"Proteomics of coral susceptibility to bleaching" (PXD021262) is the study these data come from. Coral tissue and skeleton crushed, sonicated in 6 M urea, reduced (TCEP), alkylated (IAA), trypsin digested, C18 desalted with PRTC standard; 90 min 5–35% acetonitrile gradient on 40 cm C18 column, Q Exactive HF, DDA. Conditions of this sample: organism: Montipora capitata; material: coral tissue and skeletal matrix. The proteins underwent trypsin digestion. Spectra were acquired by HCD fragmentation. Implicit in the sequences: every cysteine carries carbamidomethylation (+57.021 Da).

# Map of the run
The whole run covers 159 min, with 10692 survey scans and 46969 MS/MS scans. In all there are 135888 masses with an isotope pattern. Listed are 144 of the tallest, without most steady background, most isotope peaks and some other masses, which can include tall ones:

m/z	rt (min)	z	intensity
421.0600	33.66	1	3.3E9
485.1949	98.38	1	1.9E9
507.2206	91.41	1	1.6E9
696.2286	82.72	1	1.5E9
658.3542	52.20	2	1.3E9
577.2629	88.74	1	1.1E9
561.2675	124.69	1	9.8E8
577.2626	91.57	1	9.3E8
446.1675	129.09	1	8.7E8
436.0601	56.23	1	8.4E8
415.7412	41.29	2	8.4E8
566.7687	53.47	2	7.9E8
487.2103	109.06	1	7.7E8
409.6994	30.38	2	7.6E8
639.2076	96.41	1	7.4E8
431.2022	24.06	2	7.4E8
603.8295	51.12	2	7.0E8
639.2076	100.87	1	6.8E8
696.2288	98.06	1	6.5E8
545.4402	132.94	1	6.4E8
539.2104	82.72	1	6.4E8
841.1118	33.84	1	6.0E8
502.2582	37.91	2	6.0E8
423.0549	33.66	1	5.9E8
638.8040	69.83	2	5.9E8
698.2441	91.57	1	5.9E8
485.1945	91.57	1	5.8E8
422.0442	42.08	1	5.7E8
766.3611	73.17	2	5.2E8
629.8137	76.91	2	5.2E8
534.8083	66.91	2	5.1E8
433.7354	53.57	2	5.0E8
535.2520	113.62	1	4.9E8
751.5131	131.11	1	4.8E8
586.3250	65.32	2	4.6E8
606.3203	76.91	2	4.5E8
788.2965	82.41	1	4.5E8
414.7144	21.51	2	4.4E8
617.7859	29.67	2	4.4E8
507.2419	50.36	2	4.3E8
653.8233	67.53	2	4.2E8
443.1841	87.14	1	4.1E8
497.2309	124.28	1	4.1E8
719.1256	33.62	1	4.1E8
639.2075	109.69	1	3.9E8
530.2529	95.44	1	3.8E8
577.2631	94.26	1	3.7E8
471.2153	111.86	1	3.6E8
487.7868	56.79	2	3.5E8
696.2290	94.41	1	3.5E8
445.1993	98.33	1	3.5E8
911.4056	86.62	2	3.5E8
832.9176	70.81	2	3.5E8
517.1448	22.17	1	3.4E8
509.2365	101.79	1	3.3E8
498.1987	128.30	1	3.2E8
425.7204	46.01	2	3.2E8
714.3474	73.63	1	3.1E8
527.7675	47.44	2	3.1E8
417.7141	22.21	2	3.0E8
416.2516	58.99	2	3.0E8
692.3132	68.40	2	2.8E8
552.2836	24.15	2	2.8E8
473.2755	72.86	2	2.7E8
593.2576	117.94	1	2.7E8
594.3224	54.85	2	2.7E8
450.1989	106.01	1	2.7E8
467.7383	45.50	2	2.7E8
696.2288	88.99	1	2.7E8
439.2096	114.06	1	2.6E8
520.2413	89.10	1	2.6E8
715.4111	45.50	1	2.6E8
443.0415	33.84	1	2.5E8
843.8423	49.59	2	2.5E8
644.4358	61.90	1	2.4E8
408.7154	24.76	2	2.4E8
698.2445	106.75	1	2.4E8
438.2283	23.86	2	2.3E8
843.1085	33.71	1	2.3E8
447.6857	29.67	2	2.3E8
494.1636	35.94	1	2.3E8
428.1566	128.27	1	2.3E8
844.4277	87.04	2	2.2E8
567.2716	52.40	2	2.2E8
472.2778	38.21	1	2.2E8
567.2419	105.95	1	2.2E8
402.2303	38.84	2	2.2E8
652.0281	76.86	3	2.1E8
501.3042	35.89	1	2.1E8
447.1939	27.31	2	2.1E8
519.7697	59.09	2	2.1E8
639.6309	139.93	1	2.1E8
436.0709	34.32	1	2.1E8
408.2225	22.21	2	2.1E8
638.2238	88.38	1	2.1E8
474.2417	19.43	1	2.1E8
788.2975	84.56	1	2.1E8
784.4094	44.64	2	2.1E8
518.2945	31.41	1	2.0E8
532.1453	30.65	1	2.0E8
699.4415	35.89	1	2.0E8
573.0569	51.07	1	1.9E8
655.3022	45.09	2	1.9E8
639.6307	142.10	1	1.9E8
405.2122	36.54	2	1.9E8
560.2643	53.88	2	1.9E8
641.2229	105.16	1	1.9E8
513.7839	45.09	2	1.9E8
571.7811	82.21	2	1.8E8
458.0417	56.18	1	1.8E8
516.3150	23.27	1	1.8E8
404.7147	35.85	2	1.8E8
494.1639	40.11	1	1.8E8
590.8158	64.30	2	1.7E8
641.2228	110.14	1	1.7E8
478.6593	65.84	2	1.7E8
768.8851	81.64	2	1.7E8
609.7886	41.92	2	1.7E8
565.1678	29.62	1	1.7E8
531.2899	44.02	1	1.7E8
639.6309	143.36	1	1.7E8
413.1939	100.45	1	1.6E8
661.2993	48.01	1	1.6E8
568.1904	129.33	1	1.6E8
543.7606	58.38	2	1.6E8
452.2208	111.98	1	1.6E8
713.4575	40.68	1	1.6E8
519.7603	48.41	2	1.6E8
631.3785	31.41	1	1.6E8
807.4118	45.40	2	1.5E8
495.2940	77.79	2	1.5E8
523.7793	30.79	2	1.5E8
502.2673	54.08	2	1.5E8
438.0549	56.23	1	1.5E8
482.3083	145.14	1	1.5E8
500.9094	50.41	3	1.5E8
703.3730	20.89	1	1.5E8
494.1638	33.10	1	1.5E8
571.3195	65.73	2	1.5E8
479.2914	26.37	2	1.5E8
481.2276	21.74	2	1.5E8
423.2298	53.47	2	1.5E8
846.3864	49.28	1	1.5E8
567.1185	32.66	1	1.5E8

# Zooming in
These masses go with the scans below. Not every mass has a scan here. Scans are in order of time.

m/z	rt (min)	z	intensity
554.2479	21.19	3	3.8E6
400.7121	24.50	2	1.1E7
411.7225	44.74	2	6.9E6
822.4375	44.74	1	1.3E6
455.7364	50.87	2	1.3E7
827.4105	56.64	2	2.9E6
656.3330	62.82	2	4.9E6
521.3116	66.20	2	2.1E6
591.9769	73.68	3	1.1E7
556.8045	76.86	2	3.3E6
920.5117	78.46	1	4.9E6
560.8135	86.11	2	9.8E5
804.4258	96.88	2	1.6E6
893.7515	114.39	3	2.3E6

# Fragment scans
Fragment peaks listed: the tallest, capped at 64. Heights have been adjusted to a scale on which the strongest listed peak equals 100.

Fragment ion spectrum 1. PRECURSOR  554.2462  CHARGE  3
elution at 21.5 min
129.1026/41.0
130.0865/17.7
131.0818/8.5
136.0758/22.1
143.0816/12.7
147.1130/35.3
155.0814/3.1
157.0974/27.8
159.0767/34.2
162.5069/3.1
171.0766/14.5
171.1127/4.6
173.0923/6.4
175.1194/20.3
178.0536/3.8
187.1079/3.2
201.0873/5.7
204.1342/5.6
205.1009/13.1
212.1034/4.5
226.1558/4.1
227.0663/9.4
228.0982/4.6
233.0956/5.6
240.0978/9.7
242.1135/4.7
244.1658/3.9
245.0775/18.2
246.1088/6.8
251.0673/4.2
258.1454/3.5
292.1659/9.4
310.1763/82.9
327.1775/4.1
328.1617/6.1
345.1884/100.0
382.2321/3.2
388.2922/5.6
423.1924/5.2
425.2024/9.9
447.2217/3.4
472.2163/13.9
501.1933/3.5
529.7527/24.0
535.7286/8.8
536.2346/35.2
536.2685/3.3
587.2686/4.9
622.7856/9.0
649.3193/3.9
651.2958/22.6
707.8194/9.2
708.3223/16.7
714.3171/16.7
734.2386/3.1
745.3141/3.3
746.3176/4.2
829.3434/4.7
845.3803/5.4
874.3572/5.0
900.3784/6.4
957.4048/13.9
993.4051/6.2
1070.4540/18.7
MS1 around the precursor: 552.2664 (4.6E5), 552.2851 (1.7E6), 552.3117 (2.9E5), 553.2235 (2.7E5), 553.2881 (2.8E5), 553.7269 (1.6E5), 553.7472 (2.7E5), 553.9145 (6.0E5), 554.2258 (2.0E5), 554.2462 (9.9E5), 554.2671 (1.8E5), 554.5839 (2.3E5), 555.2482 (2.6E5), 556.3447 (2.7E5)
Best hit: unassigned

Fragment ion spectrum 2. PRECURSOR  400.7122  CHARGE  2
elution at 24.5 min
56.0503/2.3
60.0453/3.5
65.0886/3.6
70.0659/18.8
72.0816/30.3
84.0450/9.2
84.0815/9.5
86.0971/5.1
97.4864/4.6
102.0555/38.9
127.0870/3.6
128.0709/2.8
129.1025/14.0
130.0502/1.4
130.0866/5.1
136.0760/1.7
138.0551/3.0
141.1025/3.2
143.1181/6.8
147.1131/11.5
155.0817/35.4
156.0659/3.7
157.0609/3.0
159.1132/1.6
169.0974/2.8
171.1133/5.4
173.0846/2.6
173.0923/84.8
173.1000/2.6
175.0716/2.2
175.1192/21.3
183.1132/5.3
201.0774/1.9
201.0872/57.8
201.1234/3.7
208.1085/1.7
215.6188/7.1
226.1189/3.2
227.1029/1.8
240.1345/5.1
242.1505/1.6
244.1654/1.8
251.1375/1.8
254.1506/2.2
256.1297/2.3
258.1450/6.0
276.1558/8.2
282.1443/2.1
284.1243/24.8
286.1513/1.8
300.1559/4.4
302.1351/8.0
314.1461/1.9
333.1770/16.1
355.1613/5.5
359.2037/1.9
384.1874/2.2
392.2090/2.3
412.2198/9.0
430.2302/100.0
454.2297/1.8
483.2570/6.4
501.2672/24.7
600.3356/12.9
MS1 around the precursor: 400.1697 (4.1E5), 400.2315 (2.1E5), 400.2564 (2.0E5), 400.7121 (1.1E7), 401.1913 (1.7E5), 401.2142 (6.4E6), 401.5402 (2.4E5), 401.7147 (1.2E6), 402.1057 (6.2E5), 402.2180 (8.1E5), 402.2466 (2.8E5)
Best hit: AEVAPGEK
Estimated probability: 90%
Close rivals: nothing close
Peak labels:
147.1131	y1
276.1558	y2
333.1770	y3
430.2302	y4
215.6188	y4^2
501.2672	y5
251.1375	y5^2
600.3356	y6
201.0872	b2
300.1559	b3
129.1025	y1-H2O
130.0866	y1-NH3
258.1450	y2-H2O
412.2198	y4-H2O
483.2570	y5-H2O
282.1443	b3-H2O
173.0923	a2
127.0870	int. PG-CO
141.1025	int. AP-CO
143.1181	int. VA-CO
155.0817	int. PG
169.0974	int. AP
171.1133	int. VA
226.1189	int. APG
284.1243	int. PGE
355.1613	int. APGE
70.0659	Imm-P
72.0816	Imm-V
84.0450	Imm-E-H2O
84.0815	Imm-K-NH3
102.0555	Imm-E

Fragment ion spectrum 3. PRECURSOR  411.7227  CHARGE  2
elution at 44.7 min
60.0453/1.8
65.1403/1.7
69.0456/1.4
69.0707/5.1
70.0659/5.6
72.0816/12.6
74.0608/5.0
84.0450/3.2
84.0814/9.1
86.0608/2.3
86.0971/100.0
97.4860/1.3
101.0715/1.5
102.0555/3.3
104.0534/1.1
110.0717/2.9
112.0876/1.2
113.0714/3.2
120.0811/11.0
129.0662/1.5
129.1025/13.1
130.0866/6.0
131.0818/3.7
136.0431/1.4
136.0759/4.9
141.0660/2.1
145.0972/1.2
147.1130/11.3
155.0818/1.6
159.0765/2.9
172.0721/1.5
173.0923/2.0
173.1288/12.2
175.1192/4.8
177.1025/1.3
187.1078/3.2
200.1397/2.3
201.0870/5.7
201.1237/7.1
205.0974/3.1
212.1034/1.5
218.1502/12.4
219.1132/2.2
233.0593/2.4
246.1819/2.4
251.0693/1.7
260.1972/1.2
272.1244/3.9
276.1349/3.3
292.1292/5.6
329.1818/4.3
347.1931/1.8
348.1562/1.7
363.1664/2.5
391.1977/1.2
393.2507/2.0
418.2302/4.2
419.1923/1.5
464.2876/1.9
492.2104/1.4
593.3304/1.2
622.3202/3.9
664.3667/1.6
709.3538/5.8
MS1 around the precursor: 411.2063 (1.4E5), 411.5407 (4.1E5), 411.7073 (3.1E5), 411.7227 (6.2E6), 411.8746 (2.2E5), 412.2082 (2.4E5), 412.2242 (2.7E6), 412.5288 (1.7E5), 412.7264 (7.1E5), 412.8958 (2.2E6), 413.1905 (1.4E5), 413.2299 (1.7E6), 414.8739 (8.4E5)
Best hit: ISGFAEAK
Estimated probability: 90%
Close rivals: nothing close
Peak labels:
147.1130	y1
218.1502	y2
347.1931	y3
418.2302	y4
622.3202	y6
709.3538	y7
201.1237	b2
129.1025	y1-H2O
130.0866	y1-NH3
200.1397	y2-H2O
329.1818	y3-H2O
173.1288	a2
173.0923	int. AE-CO
177.1025	int. GF-CO
201.0870	int. AE
205.0974	int. GF
219.1132	int. FA
272.1244	int. AEA
276.1349	int. GFA
292.1292	int. SGF
348.1562	int. FAE
363.1664	int. SGFA
419.1923	int. FAEA
60.0453	Imm-S
84.0450	Imm-E-H2O
84.0814	Imm-K-NH3
86.0971	Imm-L/I
102.0555	Imm-E
120.0811	Imm-F

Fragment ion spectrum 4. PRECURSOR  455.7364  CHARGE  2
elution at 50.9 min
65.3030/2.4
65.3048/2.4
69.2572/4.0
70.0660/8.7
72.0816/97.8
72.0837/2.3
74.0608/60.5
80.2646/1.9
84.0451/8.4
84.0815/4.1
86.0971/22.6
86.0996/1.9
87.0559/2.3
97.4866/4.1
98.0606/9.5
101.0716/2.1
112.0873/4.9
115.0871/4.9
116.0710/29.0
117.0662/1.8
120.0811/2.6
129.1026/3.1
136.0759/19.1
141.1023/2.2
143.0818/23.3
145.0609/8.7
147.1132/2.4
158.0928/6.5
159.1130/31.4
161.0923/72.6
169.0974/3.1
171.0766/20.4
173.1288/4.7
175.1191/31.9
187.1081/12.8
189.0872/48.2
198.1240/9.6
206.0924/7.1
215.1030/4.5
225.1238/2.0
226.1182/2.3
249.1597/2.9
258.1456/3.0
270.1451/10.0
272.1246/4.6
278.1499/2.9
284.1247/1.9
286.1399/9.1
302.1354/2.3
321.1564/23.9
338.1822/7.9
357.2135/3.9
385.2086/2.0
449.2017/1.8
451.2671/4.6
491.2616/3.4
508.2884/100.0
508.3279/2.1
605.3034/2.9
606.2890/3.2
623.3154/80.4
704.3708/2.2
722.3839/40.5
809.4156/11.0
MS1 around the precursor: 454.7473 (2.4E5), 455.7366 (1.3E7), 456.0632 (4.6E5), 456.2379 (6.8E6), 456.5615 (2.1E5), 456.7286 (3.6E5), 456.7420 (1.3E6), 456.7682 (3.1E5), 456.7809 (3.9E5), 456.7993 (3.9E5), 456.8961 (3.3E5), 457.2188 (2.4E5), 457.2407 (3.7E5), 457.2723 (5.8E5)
Best hit: TSVDGLYR
Estimated probability: 99%
Close rivals: nothing close
Peak labels:
175.1191	y1
338.1822	y2
451.2671	y3
508.2884	y4
623.3154	y5
722.3839	y6
809.4156	y7
189.0872	b2
158.0928	y1-NH3
321.1564	y2-NH3
491.2616	y4-NH3
605.3034	y5-H2O
606.2890	y5-NH3
704.3708	y6-H2O
171.0766	b2-H2O
270.1451	b3-H2O
74.0608	a1
161.0923	a2
159.1130	int. SV-CO
169.0974	int. SV-H2O
187.1081	int. SV
215.1030	int. VD
272.1246	int. VDG
284.1247	int. SVD-H2O
286.1399	int. DGL
302.1354	int. SVD
385.2086	int. VDGL
449.2017	int. DGLY
72.0816	Imm-V
86.0971	Imm-L/I
112.0873	Imm-R-NH3
136.0759	Imm-Y

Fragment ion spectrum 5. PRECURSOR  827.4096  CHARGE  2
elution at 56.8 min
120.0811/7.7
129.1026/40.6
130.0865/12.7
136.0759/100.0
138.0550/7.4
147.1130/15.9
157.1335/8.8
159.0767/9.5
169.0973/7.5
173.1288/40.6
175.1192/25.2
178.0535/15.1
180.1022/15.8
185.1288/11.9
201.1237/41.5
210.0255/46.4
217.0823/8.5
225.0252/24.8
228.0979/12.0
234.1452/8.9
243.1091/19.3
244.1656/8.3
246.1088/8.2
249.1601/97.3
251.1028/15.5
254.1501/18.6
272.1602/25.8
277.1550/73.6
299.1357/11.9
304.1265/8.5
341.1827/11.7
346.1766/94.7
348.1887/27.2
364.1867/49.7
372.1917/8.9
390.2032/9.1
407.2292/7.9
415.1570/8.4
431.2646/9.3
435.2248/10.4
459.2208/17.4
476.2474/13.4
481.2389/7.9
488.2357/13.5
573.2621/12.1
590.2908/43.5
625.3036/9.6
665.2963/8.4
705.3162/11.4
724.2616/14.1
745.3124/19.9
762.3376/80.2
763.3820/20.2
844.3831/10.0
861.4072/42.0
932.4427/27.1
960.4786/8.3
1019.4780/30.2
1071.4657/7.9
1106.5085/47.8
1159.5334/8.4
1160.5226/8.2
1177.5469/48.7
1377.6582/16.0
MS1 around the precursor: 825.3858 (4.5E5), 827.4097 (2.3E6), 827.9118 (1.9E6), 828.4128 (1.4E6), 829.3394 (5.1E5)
Best hit: LYSIASSAVGDNQNSK
Estimated probability: 99%
Close rivals: nothing close
Peak labels:
147.1130	y1
234.1452	y2
348.1887	y3
476.2474	y4
590.2908	y5
705.3162	y6
762.3376	y7
861.4072	y8
932.4427	y9
1019.4780	y10
1106.5085	y11
1177.5469	y12
1377.6582	y14
277.1550	b2
364.1867	b3
129.1026	y1-H2O
130.0865	y1-NH3
459.2208	y4-NH3
573.2621	y5-NH3
745.3124	y7-NH3
844.3831	y8-NH3
1159.5334	y12-H2O
1160.5226	y12-NH3
346.1766	b3-H2O
249.1601	a2
157.1335	int. IA-CO
159.0767	int. AS
173.1288	int. SI-CO
185.1288	int. IA
201.1237	int. SI
228.0979	int. ASS-H2O
243.1091	int. NQ
246.1088	int. ASS
251.1028	int. YS
254.1501	int. SIA-H2O
272.1602	int. SIA
415.1570	int. GDNQ
435.2248	int. YSIA
136.0759	Imm-Y

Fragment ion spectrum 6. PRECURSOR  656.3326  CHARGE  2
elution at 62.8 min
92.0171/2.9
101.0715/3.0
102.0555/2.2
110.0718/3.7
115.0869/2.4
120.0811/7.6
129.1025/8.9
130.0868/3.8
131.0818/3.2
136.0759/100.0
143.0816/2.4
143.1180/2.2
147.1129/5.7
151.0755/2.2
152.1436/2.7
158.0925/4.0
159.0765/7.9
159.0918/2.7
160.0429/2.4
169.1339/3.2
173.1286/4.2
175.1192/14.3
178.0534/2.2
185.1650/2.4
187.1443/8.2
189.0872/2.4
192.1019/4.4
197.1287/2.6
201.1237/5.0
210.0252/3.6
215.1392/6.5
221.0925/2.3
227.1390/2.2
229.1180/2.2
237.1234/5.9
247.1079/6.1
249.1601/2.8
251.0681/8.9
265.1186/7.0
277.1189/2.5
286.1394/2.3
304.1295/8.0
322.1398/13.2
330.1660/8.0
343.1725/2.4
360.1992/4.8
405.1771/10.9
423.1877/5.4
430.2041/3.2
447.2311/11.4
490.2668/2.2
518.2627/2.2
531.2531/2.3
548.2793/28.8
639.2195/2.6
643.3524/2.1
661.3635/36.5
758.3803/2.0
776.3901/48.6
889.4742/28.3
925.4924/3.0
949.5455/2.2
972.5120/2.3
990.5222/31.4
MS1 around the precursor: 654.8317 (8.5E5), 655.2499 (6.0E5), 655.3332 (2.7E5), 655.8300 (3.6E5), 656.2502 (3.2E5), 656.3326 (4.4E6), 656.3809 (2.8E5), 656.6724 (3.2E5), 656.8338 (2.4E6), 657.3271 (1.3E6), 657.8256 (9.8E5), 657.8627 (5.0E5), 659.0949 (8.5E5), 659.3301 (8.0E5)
Best hit: TGYTLDITSGQR
Estimated probability: 99%
Close rivals: nothing close
Peak labels:
175.1192	y1
360.1992	y3
447.2311	y4
548.2793	y5
661.3635	y6
776.3901	y7
889.4742	y8
990.5222	y9
159.0765	b2
322.1398	b3
423.1877	b4
158.0925	y1-NH3
343.1725	y3-NH3
430.2041	y4-NH3
531.2531	y5-NH3
643.3524	y6-H2O
758.3803	y7-H2O
972.5120	y9-H2O
304.1295	b3-H2O
405.1771	b4-H2O
518.2627	b5-H2O
131.0818	a2
187.1443	int. TL-CO
189.0872	int. TS
197.1287	int. TL-H2O
201.1237	int. LD-CO
215.1392	int. TL
221.0925	int. GY
229.1180	int. LD
237.1234	int. YT-CO
247.1079	int. YT-H2O
265.1186	int. YT
330.1660	int. TLD
101.0715	Imm-Q
136.0759	Imm-Y

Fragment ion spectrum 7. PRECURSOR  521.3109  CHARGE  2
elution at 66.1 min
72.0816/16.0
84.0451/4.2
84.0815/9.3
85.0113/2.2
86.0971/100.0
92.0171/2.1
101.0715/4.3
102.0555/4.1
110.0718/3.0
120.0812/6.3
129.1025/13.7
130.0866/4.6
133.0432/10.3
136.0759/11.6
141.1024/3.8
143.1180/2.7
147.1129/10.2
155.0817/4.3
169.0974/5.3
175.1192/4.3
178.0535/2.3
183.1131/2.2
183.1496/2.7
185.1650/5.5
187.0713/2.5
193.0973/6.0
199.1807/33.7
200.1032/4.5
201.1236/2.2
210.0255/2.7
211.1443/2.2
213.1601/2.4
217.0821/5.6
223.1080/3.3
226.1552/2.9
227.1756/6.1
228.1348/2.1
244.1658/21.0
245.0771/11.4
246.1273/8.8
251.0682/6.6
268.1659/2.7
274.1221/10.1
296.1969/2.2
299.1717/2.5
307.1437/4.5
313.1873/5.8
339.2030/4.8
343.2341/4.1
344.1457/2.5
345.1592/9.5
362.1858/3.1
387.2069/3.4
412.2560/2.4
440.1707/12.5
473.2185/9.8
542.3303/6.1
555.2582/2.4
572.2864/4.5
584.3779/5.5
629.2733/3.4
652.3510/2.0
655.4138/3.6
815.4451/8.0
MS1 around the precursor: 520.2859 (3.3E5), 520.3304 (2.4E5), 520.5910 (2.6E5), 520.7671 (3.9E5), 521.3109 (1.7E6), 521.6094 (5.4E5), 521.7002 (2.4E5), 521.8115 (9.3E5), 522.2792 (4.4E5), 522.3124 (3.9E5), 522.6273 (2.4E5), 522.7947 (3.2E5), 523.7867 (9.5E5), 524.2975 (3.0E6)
Best hit: IICLAQVPK
Estimated probability: 99%
Close rivals: nothing close
Peak labels:
147.1129	y1
244.1658	y2
343.2341	y3
542.3303	y5
655.4138	y6
815.4451	y7
227.1756	b2
387.2069	b3
129.1025	y1-H2O
130.0866	y1-NH3
226.1552	y2-H2O
199.1807	a2
200.1032	int. AQ
228.1348	int. QV
246.1273	int. IC-CO
274.1221	int. IC
299.1717	int. AQV
313.1873	int. LAQ
345.1592	int. CLA
412.2560	int. LAQV
473.2185	int. CLAQ
72.0816	Imm-V
84.0451	Imm-Q-NH3
84.0815	Imm-K-NH3
86.0971	Imm-L/I
101.0715	Imm-Q
133.0432	Imm-C(cam)

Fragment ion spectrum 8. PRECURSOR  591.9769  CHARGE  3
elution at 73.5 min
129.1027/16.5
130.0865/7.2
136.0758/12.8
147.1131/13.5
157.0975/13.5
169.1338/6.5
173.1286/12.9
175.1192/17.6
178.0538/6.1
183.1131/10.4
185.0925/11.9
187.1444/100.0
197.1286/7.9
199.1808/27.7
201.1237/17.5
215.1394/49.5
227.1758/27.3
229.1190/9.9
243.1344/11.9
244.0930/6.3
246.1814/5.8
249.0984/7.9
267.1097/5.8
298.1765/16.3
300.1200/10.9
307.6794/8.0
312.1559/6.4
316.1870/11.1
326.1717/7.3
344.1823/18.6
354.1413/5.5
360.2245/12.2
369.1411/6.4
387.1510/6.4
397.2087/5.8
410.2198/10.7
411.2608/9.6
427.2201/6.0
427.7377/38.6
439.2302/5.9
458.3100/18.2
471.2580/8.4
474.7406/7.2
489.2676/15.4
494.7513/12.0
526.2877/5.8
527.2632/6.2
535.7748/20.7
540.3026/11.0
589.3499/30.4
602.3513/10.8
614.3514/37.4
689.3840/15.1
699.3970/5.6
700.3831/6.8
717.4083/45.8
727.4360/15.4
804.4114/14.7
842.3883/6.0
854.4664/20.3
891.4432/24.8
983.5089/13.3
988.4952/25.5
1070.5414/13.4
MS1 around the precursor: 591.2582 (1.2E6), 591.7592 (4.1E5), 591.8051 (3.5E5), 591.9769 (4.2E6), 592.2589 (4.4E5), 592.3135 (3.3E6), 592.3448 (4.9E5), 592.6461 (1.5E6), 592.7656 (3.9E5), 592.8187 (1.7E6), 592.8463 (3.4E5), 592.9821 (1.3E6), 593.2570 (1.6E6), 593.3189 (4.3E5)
Best hit: TITLEVEPSDSIENVK
Estimated probability: 50%
Close rivals: TITLEVEPSDSLENVK (prob. 50%)
I/L variants: identical fragment masses.
Peak labels, taking the likeliest candidate:
147.1131	y1
246.1814	y2
360.2245	y3
489.2676	y4
602.3513	y5
689.3840	y6
804.4114	y7
891.4432	y8
988.4952	y9
494.7513	y9^2
215.1394	b2
316.1870	b3
129.1027	y1-H2O
130.0865	y1-NH3
471.2580	y4-H2O
197.1286	b2-H2O
298.1765	b3-H2O
411.2608	b4-H2O
540.3026	b5-H2O
187.1444	a2
300.1200	int. PSD
326.1717	int. VEP
344.1823	int. TLE
387.1510	int. PSDS

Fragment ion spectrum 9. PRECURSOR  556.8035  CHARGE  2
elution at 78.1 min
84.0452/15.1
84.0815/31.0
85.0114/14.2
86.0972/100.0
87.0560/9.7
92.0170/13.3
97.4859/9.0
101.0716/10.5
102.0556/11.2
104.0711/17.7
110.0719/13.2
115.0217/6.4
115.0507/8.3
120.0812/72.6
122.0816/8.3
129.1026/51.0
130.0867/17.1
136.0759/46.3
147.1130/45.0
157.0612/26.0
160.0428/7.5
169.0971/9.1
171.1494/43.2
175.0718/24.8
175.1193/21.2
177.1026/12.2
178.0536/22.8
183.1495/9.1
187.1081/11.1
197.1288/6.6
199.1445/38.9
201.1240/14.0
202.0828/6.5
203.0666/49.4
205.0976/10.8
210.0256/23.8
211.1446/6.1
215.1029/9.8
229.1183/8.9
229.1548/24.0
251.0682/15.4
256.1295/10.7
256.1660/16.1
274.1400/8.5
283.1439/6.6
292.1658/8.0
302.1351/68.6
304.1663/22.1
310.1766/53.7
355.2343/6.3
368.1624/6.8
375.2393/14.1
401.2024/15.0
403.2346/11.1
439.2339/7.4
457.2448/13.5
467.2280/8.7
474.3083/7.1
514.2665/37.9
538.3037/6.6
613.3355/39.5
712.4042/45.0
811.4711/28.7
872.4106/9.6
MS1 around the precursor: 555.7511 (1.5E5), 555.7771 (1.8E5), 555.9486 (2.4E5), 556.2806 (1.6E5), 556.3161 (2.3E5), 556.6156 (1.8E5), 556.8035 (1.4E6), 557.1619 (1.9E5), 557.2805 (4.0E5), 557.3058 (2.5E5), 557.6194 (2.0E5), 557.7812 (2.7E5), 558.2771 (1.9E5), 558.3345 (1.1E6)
Best hit: SDVVVVGFYK
Estimated probability: 99%
Close rivals: nothing close
Peak labels:
147.1130	y1
310.1766	y2
457.2448	y3
514.2665	y4
613.3355	y5
712.4042	y6
811.4711	y7
203.0666	b2
302.1351	b3
401.2024	b4
129.1026	y1-H2O
130.0867	y1-NH3
292.1658	y2-H2O
439.2339	y3-H2O
175.0718	a2
274.1400	a3
171.1494	int. VV-CO
177.1026	int. GF-CO
187.1081	int. DV-CO
199.1445	int. VV
205.0976	int. GF
215.1029	int. DV
256.1660	int. VVG
304.1663	int. VGF
355.2343	int. VVVG
368.1624	int. GFY
403.2346	int. VVGF
467.2280	int. VGFY
84.0815	Imm-K-NH3
120.0812	Imm-F
136.0759	Imm-Y

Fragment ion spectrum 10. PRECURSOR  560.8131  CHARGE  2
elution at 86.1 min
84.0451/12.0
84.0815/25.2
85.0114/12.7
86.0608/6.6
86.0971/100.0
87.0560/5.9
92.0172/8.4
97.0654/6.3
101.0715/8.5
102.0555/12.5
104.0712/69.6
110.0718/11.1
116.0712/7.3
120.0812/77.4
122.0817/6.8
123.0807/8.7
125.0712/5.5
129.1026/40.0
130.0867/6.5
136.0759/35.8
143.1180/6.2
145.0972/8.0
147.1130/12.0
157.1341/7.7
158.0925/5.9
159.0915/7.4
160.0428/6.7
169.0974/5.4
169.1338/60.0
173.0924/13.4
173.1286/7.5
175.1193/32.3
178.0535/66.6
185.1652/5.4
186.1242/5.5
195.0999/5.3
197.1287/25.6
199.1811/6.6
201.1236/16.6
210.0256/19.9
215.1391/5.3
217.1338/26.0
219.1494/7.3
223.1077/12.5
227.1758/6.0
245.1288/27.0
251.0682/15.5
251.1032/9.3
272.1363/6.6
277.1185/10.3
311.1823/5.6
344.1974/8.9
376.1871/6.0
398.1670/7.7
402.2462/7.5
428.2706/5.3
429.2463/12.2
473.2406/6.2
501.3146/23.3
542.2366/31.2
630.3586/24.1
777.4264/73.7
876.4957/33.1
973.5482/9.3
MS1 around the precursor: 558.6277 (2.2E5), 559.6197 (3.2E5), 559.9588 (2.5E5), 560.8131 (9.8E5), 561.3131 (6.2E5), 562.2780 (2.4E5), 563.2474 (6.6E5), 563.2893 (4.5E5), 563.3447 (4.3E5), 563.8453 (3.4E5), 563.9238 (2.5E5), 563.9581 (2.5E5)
Best hit: FPVFEVINR
Estimated probability: 99%
Close rivals: nothing close
Peak labels:
175.1193	y1
402.2462	y3
501.3146	y4
630.3586	y5
777.4264	y6
876.4957	y7
973.5482	y8
245.1288	b2
344.1974	b3
158.0925	y1-NH3
272.1363	y2-NH3
217.1338	a2
376.1871	int. VFE
473.2406	int. PVFE
84.0451	Imm-E-H2O
86.0971	Imm-L/I
87.0560	Imm-N
102.0555	Imm-E
120.0812	Imm-F

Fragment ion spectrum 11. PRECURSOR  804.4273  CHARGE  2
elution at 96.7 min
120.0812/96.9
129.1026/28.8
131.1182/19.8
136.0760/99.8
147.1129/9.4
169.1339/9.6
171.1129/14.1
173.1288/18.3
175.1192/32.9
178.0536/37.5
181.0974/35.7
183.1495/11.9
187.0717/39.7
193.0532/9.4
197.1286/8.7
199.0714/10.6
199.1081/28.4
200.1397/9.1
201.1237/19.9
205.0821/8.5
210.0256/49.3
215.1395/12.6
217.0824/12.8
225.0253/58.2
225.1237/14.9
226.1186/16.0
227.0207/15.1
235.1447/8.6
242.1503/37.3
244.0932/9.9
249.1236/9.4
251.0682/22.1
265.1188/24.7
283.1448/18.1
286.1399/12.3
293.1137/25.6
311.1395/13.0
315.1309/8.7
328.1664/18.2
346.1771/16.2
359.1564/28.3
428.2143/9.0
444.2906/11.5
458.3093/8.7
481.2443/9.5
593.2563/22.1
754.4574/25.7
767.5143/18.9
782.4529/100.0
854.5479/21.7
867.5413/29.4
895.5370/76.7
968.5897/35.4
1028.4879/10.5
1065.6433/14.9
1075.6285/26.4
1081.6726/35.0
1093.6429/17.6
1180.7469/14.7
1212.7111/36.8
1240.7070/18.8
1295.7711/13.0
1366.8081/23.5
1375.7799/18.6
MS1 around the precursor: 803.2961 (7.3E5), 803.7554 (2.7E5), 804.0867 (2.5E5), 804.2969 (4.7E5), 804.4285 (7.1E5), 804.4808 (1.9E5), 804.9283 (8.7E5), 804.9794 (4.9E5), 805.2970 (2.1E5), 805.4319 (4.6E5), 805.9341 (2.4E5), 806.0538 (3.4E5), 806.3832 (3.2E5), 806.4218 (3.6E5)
Best hit: RVILGNELPTFYEG
Estimated probability: 90%
Close rivals: nothing close
Peak labels:
205.0821	y2
782.4529	b7
895.5370	b8
1093.6429	b10
1240.7070	b11
187.0717	y2-H2O
1075.6285	b10-H2O
754.4574	a7
867.5413	a8
1065.6433	a10
1212.7111	a11
328.1664	int. PTF-H2O
346.1771	int. PTF
120.0812	Imm-F
136.0760	Imm-Y
Likely interfering peptide: LQADVLNSPLVIVAR/2 at m/z 804.48, with y1 175.1192, b2 242.1503, b4 428.2143, y4 458.3093, y7 767.5143, y8 854.5479, y9 968.5897, y10 1081.6726, y11 1180.7469, y12 1295.7711, y13 1366.8081

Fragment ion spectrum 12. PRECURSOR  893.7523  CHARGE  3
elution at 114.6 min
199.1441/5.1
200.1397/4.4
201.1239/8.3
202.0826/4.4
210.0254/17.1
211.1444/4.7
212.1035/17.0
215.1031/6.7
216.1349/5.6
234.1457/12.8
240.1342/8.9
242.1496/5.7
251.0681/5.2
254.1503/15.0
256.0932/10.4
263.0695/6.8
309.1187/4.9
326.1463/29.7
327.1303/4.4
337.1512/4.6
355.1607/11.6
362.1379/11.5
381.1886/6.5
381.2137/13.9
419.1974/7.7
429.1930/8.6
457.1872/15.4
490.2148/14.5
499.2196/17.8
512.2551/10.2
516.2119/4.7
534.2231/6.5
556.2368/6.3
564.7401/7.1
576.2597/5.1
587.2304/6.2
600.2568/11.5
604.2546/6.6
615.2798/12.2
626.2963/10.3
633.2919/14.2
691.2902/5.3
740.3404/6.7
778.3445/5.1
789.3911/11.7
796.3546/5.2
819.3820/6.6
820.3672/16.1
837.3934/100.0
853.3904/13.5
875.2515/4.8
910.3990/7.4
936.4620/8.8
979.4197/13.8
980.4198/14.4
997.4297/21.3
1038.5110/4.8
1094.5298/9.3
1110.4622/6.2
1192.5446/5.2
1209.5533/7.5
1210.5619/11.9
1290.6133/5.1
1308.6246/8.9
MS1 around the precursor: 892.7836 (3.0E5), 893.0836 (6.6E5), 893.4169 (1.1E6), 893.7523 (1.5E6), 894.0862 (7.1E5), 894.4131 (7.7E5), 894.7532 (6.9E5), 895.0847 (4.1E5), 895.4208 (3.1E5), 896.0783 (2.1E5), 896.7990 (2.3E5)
Best hit: TVMDVYNSM[Oxidation]AKVVDSSVPNNMFSK
Estimated probability: 70%
Close rivals: TVM[Oxidation]DVYNSMAKVVDSSVPNNMFSK (prob. 20%)
Positional isomers that this scan does not fully resolve.
Peak labels, taking the likeliest candidate:
234.1457	y2
381.2137	y3
512.2551	y4
626.2963	y5
740.3404	y6
837.3934	y7
419.1974	y7^2
936.4620	y8
201.1239	b2
910.3990	b8
216.1349	y2-H2O
819.3820	y7-H2O
820.3672	y7-NH3
1110.4622	b10-H2O
326.1463	int. PNN
457.1872	int. PNNM
604.2546	int. PNNMF
691.2902	int. PNNMFS

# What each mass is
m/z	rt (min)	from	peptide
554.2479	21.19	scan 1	not assigned
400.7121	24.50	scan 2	AEVAPGEK
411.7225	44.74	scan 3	ISGFAEAK
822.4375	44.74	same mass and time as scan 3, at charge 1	ISGFAEAK
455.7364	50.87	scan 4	TSVDGLYR
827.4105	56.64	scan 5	LYSIASSAVGDNQNSK
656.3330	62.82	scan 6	TGYTLDITSGQR
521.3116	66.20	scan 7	IICLAQVPK
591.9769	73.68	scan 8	TITLEVEPSDSIENVK (I or L uncertain)
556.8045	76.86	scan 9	SDVVVVGFYK
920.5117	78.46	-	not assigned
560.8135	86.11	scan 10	FPVFEVINR
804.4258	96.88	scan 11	RVILGNELPTFYEG
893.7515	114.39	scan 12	TVMDVYNSM[Oxidation]AKVVDSSVPNNMFSK (site uncertain)